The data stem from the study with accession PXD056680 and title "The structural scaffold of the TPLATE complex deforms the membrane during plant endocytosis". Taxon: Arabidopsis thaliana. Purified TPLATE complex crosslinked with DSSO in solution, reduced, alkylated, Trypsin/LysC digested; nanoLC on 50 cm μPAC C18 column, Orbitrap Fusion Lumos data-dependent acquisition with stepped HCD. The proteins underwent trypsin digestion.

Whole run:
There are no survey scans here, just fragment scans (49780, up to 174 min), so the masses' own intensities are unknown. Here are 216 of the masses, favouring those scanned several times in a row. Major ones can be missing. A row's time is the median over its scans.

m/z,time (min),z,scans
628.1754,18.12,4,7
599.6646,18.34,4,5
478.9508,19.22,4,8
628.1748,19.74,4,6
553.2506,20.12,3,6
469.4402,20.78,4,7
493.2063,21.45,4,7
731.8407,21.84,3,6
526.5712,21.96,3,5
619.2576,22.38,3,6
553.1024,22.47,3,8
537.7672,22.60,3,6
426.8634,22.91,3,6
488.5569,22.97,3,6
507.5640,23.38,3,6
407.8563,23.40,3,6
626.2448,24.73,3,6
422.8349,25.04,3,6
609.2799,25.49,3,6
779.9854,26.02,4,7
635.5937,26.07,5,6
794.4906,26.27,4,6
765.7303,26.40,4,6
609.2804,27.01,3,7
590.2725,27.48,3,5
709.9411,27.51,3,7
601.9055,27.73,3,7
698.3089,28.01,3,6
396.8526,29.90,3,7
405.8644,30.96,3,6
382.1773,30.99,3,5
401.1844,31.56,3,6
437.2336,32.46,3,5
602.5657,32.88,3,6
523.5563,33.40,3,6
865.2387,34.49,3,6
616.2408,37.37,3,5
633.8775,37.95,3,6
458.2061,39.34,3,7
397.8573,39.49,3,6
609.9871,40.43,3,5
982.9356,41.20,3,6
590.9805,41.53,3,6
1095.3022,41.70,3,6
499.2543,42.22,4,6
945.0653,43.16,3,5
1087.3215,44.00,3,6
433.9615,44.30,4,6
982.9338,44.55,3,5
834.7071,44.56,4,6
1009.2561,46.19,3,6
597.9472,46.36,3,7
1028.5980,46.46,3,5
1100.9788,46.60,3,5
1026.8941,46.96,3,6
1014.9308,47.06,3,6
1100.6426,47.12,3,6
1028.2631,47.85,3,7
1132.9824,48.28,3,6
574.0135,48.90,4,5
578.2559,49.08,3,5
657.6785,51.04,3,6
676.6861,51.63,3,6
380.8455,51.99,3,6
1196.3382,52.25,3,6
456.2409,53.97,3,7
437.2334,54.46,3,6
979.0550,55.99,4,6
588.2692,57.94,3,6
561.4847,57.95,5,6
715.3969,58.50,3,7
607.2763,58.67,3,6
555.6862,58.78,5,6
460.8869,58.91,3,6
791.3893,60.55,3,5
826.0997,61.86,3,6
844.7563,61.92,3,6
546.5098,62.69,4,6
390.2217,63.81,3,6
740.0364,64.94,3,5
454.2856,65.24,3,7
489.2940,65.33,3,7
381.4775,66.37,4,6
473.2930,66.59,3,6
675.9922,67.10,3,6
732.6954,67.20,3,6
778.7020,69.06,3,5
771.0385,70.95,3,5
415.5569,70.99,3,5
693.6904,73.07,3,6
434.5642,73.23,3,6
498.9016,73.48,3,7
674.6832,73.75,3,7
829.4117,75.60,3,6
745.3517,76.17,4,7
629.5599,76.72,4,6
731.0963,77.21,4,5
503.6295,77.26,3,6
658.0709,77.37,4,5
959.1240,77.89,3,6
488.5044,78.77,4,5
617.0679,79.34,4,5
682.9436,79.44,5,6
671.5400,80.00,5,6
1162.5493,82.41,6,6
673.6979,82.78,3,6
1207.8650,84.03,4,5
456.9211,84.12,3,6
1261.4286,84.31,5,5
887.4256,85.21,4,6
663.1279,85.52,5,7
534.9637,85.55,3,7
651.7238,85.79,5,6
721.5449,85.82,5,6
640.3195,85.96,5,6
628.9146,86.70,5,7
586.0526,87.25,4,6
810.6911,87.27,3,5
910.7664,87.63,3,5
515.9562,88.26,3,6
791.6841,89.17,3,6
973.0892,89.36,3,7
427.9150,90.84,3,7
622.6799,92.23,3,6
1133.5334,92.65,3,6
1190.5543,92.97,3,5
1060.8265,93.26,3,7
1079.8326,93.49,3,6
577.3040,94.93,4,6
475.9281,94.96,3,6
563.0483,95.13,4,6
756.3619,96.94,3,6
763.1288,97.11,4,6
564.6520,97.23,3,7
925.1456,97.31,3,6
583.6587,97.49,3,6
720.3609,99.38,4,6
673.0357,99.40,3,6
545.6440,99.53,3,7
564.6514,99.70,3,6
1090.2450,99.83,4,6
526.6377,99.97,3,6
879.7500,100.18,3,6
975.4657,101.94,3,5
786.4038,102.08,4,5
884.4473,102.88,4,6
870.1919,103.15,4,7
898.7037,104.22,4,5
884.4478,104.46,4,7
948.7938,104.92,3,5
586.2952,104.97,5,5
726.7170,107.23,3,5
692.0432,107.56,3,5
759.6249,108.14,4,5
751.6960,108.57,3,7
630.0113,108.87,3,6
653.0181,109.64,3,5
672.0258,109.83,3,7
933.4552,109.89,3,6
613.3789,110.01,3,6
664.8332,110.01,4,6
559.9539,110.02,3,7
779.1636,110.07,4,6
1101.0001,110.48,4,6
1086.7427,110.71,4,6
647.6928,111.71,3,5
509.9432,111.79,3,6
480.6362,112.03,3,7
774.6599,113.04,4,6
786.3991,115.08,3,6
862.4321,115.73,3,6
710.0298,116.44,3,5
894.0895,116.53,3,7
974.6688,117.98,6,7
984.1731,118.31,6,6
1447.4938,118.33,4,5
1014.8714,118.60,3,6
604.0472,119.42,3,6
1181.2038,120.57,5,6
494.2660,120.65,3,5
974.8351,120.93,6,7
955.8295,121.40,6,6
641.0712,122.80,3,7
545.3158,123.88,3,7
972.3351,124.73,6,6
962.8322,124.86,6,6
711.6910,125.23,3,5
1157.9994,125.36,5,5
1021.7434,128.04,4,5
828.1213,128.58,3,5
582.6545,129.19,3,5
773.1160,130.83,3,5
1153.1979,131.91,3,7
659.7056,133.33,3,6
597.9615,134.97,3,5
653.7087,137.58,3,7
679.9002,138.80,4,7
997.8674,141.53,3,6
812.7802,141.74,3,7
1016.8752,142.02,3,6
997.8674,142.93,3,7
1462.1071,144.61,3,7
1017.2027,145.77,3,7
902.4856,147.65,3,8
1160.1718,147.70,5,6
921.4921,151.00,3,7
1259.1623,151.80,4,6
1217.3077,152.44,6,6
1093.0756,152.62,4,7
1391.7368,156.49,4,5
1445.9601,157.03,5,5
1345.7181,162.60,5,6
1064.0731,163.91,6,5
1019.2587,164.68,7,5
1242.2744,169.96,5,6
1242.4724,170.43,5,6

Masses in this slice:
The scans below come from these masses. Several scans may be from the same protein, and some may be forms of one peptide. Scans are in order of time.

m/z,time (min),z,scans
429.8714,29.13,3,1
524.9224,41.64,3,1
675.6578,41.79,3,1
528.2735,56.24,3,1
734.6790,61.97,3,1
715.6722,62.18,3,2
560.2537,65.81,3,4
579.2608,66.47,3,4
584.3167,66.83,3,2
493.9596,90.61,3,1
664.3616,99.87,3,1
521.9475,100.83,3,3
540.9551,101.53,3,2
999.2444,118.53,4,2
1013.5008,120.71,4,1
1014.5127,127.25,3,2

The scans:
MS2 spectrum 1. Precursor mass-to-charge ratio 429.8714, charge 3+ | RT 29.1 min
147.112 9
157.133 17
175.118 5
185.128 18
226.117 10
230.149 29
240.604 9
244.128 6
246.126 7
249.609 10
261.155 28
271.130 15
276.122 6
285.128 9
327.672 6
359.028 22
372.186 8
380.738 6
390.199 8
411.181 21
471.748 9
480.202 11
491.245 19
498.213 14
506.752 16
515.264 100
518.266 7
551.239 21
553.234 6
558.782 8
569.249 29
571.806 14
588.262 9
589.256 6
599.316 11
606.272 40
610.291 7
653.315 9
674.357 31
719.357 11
Proposed peptide: (carb)-MVHSALDTENK [fairly high]
Peak assignments:
- y5, 606.272
- b5, 569.249
- y2, 261.155
- b3, 411.181
- b5-H2O, 551.239
- y4, 491.245
- int AL, 185.128
- int AL-CO, 157.133
- b4, 498.213
- y6, 719.357
- b4-H2O, 480.202
- b4++, 249.609
- y5-H2O, 588.262
- b4-H2O++, 240.604
- y1, 147.112
- b5++, 285.128
- y3, 390.199
- y3-H2O, 372.186
- y4++, 246.126
- y2-NH3, 244.128
- b5-H2O++, 276.122

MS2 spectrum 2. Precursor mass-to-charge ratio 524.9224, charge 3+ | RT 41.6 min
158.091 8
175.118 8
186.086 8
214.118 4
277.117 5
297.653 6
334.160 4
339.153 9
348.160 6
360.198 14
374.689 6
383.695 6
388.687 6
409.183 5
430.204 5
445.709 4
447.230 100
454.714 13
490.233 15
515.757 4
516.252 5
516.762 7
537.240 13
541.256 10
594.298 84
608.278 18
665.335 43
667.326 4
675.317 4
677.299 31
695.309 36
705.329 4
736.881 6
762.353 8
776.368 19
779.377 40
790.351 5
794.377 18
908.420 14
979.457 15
Proposed peptide: AAEHQASVNAFSNAR [high]
Peak assignments:
- y4, 447.230
- y5, 594.298
- y6, 665.335
- y7, 779.377
- b7, 695.309
- b7-H2O, 677.299
- b8-H2O, 776.368
- b6, 608.278
- b8, 794.377
- b10++, 490.233
- b10, 979.457
- b9, 908.420
- y3, 360.198
- b5, 537.240
- b9++, 454.714
- b7-H2O++, 339.153
- y7-NH3, 762.353
- y1-NH3, 158.091
- y1, 175.118
- int NA, 186.086
- y5++, 297.653
- b8-H2O++, 388.687
- b7++, 348.160
- b4, 409.183
- y4-NH3, 430.204
- b9-H2O++, 445.709
- int VN, 214.118

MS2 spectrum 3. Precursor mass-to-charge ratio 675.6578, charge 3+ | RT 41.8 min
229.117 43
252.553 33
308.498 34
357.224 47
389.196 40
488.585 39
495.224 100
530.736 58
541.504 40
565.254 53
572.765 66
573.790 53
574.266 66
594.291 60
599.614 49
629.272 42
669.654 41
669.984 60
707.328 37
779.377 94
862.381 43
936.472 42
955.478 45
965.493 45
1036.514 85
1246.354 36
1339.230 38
Compared with scan 2, the neutral mass is about 452.21 Da heavier. Shared peaks include that scan's y5 and y7. Moved by the same mass, divided by the ion's charge: that scan's b7++ to 574.266 (b11++ here).
Proposed peptide: VESHAAEHQASVNAFSNAR [fairly high]
Peak assignments:
- b9++, 495.224
- y7, 779.377
- y10, 1036.514
- b11++, 574.266
- y5, 594.291
- parent-NH3+++, 669.984
- b10++, 530.736
- b11-H2O++, 565.254
- y11-H2O++, 573.790
- y17+++, 599.614
- y9, 965.493
- b2, 229.117
- parent-H2O+++, 669.654
- b14-H2O++, 707.328

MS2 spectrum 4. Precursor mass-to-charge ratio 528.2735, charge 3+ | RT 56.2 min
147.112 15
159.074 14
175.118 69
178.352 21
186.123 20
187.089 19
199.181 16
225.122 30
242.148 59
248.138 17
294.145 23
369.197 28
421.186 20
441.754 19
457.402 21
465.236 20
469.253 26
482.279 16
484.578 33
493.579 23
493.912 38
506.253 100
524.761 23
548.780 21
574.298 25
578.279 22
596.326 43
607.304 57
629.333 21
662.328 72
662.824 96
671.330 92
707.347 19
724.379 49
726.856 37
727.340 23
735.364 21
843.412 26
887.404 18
Proposed peptide: LQQFENVQNLH(cam)R [fairly high]
Peak assignments:
- y10-NH3++, 662.824
- y10++, 671.330
- y10-H2O++, 662.328
- y1, 175.118
- b2, 242.148
- y9++, 607.304
- y5, 724.379
- y4, 596.326
- y11-NH3++, 726.856
- b2-NH3, 225.122
- y2, 369.197
- y7++, 469.253
- y8-H2O++, 524.761
- y11++, 735.364
- y5-NH3, 707.347
- y3, 482.279

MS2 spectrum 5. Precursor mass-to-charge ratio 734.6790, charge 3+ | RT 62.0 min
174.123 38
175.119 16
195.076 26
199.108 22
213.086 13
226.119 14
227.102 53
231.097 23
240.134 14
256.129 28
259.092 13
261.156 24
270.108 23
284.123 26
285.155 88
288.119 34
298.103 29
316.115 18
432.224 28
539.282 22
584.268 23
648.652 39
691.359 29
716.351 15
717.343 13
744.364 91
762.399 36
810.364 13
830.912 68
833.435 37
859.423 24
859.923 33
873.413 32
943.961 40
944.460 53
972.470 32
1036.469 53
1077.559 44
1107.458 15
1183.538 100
Proposed peptide: EE(cam)PEPENKDPFAASETINK [very low] or E(cam)EPEPENKDPFAASETINK [very low] or (cam)-EEPEPENKDPFAASETINK [very low]
Peak assignments under the best match:
- y15++, 830.912
- y17++ isotope, 944.460
- y10, 1077.559
- y17++, 943.961
- y8, 833.435
- y7, 762.399
- a2, 288.119
- b2-H2O, 298.103
- y6, 691.359
- y2, 261.156
- int PENKD, 584.268
- y10++, 539.282
- b2, 316.115
- b9-H2O, 1107.458

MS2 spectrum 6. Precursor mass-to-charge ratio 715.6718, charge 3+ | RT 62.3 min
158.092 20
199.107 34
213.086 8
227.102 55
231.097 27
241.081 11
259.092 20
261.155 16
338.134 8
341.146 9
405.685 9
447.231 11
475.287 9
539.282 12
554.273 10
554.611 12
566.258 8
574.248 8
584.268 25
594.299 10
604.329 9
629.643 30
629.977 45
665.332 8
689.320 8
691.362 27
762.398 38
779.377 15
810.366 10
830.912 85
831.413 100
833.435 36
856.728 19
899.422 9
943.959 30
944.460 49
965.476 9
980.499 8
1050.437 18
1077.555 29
Proposed peptide: EEPEPENKDPFAASETINK [high]
Peak assignments:
- y15++ isotope, 831.413
- y15++, 830.912
- int EP, 227.102
- y17++ isotope, 944.460
- y17+++ isotope, 629.977
- y7, 762.398
- y8, 833.435
- int EP-CO, 199.107
- y17+++, 629.643
- y17++, 943.959
- y10, 1077.555
- y6, 691.362
- a2, 231.097
- int PENKD, 584.268
- b2, 259.092
- b9-H2O, 1050.437
- y2, 261.155
- y10++, 539.282
- b2-H2O, 241.081
- y4, 475.287
- int PEN, 341.146
- y5, 604.329
- y9, 980.499
- int DP, 213.086
- b10-H2O++, 574.248
- b3-H2O, 338.134

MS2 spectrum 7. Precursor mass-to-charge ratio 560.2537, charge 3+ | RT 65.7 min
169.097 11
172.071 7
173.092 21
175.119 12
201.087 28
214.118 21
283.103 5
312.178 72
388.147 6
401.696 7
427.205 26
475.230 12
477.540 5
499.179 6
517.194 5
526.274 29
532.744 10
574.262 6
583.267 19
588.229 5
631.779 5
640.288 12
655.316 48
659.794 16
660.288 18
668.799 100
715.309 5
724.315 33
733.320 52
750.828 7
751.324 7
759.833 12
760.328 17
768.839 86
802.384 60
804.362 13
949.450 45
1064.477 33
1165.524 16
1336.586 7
Proposed peptide: AAAEGNTDFFEVDHR [high]
Peak assignments:
- y11++, 668.799
- y13++, 768.839
- y2, 312.178
- y6, 802.384
- y12++, 733.320
- y5, 655.316
- y7, 949.450
- y8, 1064.477
- y12-H2O++, 724.315
- y4, 526.274
- int AE, 201.087
- y3, 427.205
- int AE-CO, 173.092
- b3, 214.118
- y9++, 583.267
- y11-NH3++, 660.288
- y13-NH3++, 760.328
- y11-H2O++, 659.794
- y9, 1165.524
- y14++, 804.362
- y13-H2O++, 759.833
- y1, 175.119
- y10++, 640.288
- y7++, 475.230
- y8++, 532.744
- y11, 1336.586
- y6++, 401.696
- int GN, 172.071
- y9-H2O++, 574.262
- int GNTD, 388.147
- y10-NH3++, 631.779

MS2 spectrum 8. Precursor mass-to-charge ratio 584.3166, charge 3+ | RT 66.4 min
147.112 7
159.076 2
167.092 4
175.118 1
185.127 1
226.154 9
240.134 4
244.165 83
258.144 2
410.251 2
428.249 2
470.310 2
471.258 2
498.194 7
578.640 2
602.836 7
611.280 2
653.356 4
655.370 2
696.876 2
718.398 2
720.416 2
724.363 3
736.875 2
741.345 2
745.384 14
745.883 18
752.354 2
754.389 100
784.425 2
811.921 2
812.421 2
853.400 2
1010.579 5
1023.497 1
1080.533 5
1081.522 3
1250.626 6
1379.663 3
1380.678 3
Proposed peptide: KEGLGGLELLH(cam)TSDPK [fairly high]
Peak assignments:
- b14++, 754.389
- y2, 244.165
- b14-NH3++, 745.883
- b14-H2O++, 745.384
- y2-H2O, 226.154
- y1, 147.112
- b11++, 602.836
- int H(cam)TSD, 498.194
- b10, 1010.579
- b2-H2O, 240.134
- b12++, 653.356
- parent-NH3+++, 578.640
- b2, 258.144
- y15++ isotope, 812.421
- b13++, 696.876
- b8, 784.425
- y15++, 811.921
- y6, 741.345
- b4, 428.249
- b7, 655.370

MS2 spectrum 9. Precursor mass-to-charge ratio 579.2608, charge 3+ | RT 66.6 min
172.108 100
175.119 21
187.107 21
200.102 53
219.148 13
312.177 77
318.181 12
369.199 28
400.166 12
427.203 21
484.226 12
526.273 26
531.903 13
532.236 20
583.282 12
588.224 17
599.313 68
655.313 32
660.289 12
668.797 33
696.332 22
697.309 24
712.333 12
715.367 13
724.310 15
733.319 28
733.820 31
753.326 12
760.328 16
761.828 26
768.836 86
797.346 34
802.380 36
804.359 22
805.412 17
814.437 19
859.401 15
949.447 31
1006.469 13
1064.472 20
Proposed peptide: unassigned

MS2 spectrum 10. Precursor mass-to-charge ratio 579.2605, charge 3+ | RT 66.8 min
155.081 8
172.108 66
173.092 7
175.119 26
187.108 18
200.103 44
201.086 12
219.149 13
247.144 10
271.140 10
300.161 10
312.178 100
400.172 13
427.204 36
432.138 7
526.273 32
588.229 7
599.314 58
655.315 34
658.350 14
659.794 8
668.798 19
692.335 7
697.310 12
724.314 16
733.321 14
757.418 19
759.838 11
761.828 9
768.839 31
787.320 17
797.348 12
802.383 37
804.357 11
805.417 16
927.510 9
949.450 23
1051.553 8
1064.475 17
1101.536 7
Against scan 7, the neutral mass is about 57.02 Da heavier. Recurring here: scan 7's y5, y6, y7, y8, y11++, y12++, y13++ and y14++. Moved by the same mass: scan 7's b3 to 271.140.
Proposed peptide: (cam)-AAAEGNTDFFEVDHR [fairly high]
Peak assignments:
- y2, 312.178
- a2, 172.108
- b2, 200.103
- y6, 802.383
- y3, 427.204
- y5, 655.315
- y4, 526.273
- y13++, 768.839
- y1, 175.119
- y7, 949.450
- y11++, 668.798
- y8, 1064.475
- b8, 787.320
- y12-H2O++, 724.314
- y12++, 733.321
- int AE, 201.086
- y13-H2O++, 759.838
- y14++, 804.357
- b3, 271.140
- y11-H2O++, 659.794
- int AE-CO, 173.092

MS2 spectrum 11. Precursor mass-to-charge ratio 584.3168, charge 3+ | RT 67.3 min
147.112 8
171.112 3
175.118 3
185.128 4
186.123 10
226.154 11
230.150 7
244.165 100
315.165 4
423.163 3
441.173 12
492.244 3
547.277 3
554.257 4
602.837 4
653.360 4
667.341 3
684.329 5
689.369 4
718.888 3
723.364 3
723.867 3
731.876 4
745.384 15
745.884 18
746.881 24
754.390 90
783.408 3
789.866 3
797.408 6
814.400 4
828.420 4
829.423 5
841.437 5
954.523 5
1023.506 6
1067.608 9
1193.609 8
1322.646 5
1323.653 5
Same precursor as scan 8. A modification may sit on another residue here, which would move the fragments between the two sites. Recurring here: that scan's b11++, b12++, b14++, y1 and y2.
Proposed peptide: (cam)-KEGLGGLELLHTSDPK [low] or K(cam)EGLGGLELLHTSDPK [very low]
Peak assignments under the best match:
- y2, 244.165
- b14++, 754.390
- b14-H2O++ isotope, 745.884
- b14-H2O++, 745.384
- int HTSD, 441.173
- y2-H2O, 226.154
- b1, 186.123
- b10, 1067.608
- y1, 147.112
- y7, 797.408
- y6, 684.329
- b8, 841.437
- b9, 954.523
- b11++, 602.837
- b12++, 653.360
- b2, 315.165
- y14++, 718.888
- y15++, 783.408
- int GL, 171.112
- y5, 547.277

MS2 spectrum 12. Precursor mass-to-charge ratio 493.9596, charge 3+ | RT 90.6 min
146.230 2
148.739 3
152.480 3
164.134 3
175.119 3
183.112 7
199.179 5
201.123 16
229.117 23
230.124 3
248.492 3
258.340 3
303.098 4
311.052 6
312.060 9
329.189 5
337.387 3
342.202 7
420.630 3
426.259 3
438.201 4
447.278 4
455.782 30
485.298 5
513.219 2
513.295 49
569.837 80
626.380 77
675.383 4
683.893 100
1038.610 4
Proposed peptide: IDILDQALLRPGR [high]
Peak assignments:
- y12++, 683.893
- y10++, 569.837
- y11++, 626.380
- y9++, 513.295
- y8++, 455.782
- b2, 229.117
- a2, 201.123
- b3, 342.202
- y4, 485.298
- y3, 329.189
- y12-NH3++, 675.383
- y1, 175.119

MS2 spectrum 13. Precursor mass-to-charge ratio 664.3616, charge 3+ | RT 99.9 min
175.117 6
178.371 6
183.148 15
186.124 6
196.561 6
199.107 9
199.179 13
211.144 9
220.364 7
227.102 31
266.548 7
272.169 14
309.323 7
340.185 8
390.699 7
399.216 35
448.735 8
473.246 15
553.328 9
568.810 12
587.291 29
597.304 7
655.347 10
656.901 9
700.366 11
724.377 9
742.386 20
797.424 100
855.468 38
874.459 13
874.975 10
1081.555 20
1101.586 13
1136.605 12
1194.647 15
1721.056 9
Proposed peptide: ELK(cam)WQIPEIPLNGSPGR [very low] or (cam)-ELKWQIPEIPLNGSPGR [very low] or E(cam)LKWQIPEIPLNGSPGR [very low]
Peak assignments under the best match:
- y8, 797.424
- b6, 855.468
- y8++, 399.216
- int PE, 227.102
- y6, 587.291
- b5, 742.386
- b8, 1081.555
- b9, 1194.647
- int IP-CO, 183.148
- y5, 473.246
- y11, 1136.605
- y11++, 568.810
- y7, 700.366
- y15++, 874.975
- b5-H2O, 724.377
- int PE-CO, 199.107
- int IP, 211.144
- int IPE, 340.185
- y8-NH3++, 390.699
- b4-NH3, 597.304
- y1, 175.117

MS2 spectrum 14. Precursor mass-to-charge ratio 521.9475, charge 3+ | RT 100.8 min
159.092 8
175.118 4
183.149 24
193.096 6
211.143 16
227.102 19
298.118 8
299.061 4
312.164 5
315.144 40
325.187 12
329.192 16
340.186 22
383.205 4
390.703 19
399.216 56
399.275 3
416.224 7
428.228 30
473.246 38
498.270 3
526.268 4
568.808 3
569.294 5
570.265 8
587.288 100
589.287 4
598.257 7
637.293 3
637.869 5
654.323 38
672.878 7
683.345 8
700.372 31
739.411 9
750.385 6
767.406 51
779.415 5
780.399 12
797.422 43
Proposed peptide: WQIPEIPLNGSPGR [high]
Peak assignments:
- y6, 587.288
- y8++, 399.216
- b6, 767.406
- y8, 797.422
- b2, 315.144
- y5, 473.246
- b5, 654.323
- y7, 700.372
- b3, 428.228
- int IP-CO, 183.149
- int IPE, 340.186
- y8-NH3++, 390.703
- int PE, 227.102
- int IP, 211.143
- y3, 329.192
- int PLN, 325.187
- y8-NH3, 780.399
- a6, 739.411
- y6-NH3, 570.265
- y7-NH3, 683.345
- W immonium, 159.092
- b2-NH3, 298.118
- y4, 416.224
- b6-NH3, 750.385
- y8-H2O, 779.415
- y3-NH3, 312.164
- y1, 175.118
- b5-NH3, 637.293
- y11++, 568.808

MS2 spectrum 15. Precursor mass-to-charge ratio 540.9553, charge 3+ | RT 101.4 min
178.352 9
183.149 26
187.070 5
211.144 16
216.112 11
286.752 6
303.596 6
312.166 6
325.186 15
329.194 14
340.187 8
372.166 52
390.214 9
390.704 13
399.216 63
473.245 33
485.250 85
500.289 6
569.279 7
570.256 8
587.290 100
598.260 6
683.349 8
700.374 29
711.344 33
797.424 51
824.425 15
Against scan 14, this peptide measures about 57.02 Da heavier. The peaks in common include scan 14's y3, y5, y6, y7, y8 and y8++. Shifted by that mass: that scan's b2 to 372.166, b3 to 485.250, b5 to 711.344, b6 to 824.425.
Proposed peptide: (cam)-WQIPEIPLNGSPGR [medium]
Peak assignments:
- y6, 587.290
- b3, 485.250
- y8++, 399.216
- b2, 372.166
- y8, 797.424
- b5, 711.344
- y5, 473.245
- y7, 700.374
- int IP-CO, 183.149
- int IP, 211.144
- b6, 824.425
- int PLN, 325.186
- y3, 329.194
- y8-NH3++, 390.704
- a1, 216.112
- y8-H2O++, 390.214
- y7-NH3, 683.349
- y6-NH3, 570.256
- int IPE, 340.187
- y6-H2O, 569.279
- y3-NH3, 312.166

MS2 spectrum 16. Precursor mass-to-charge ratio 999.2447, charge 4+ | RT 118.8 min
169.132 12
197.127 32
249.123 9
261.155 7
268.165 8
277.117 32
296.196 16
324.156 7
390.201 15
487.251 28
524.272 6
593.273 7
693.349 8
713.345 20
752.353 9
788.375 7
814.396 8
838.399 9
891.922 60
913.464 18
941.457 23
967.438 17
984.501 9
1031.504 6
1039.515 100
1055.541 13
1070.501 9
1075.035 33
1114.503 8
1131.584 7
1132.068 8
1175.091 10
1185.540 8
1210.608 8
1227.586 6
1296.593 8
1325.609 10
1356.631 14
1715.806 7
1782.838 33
Proposed peptide: FELPPETVAAGDEFAASLAPVVPESEQLKEEPEPENK [high]
Peak assignments:
- y18++, 1039.515
- y15++, 891.922
- y19++, 1075.035
- y15, 1782.838
- b2, 277.117
- int PV, 197.127
- b4, 487.251
- y16++, 941.457
- b6, 713.345
- b8, 913.464
- int PVV, 296.196
- b3, 390.201
- b13, 1356.631
- b10, 1055.541
- int PV-CO, 169.132
- y21++, 1175.091
- b9, 984.501
- a2, 249.123
- y18+++, 693.349
- int APV, 268.165
- b7, 814.396
- y22++, 1210.608
- y2, 261.155
- int PPE, 324.156
- y20++, 1131.584
- b12, 1227.586
- int PPETV, 524.272

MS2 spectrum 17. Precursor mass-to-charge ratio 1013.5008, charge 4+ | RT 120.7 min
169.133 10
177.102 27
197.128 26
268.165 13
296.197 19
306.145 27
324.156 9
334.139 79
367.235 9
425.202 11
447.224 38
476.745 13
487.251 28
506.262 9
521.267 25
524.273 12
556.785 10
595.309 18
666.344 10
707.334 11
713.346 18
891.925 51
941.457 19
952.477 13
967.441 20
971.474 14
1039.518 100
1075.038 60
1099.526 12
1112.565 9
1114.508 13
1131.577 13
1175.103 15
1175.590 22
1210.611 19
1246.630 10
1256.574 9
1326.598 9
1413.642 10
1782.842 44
Proposed peptide: unknown

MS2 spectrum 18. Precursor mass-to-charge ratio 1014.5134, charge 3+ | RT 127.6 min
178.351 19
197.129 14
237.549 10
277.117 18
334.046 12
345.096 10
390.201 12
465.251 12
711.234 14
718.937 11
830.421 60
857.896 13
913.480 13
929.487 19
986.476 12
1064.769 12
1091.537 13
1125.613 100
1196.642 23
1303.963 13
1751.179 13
Compared with scan 16, the neutral mass is about 952.43 Da lighter. Shared peaks include scan 16's b2 and b3. Moved by the same mass, divided by the ion's charge: that scan's y15 to 830.421 (y7 here), y16++ to 465.251 (y8++ here).
Proposed peptide: FELPPETVAAGDEFAASLAPVVPESEQLK [fairly high]
Peak assignments:
- y10, 1125.613
- y7, 830.421
- y11, 1196.642
- y8, 929.487
- b2, 277.117
- int PV, 197.129
- b3, 390.201
- y8++, 465.251

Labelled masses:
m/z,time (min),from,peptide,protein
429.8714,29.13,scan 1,(carb)-MVHSALDTENK,hypothetical protein (A0A178UDG0)
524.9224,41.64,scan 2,AAEHQASVNAFSNAR,hypothetical protein (A0A178UDG0)
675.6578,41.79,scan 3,VESHAAEHQASVNAFSNAR,hypothetical protein (A0A178UDG0)
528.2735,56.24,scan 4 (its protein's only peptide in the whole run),LQQFENVQNLH(cam)R,VAC14 (rests on one peptide)
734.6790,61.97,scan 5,EE(cam)PEPENKDPFAASETINK (only a guess),"hypothetical protein (A0A178UDG0), if the peptide is right"
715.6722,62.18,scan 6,EEPEPENKDPFAASETINK,hypothetical protein (A0A178UDG0)
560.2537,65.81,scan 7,AAAEGNTDFFEVDHR,hypothetical protein (A0A178UDG0)
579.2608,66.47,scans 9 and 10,(cam)-AAAEGNTDFFEVDHR,hypothetical protein (A0A178UDG0)
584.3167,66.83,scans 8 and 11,KEGLGGLELLH(cam)TSDPK,hypothetical protein (A0A178UDG0)
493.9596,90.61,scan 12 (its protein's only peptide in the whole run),IDILDQALLRPGR,RPT6A (or a close relative) (rests on one peptide)
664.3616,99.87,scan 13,ELK(cam)WQIPEIPLNGSPGR (only a guess),"hypothetical protein (A0A178UDG0), if the peptide is right"
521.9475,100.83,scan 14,WQIPEIPLNGSPGR,hypothetical protein (A0A178UDG0)
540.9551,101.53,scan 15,(cam)-WQIPEIPLNGSPGR (uncertain),"hypothetical protein (A0A178UDG0), if the peptide is right"
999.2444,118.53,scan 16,FELPPETVAAGDEFAASLAPVVPESEQLKEEPEPENK,hypothetical protein (A0A178UDG0)
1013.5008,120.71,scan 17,not assigned,-
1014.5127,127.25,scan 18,FELPPETVAAGDEFAASLAPVVPESEQLK,hypothetical protein (A0A178UDG0)

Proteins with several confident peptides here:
- Scans 1, 2, 3, 6, 7, 8, 10, 11, 14, 16 and 18: 9 peptides of hypothetical protein (AXX17_At5g56720, A0A178UDG0). These scans cover residues 195-205, 215-281, 373-388, 571-584 and 623-637 of its 646 residues. Scans 5, 13 and 15 may belong here too.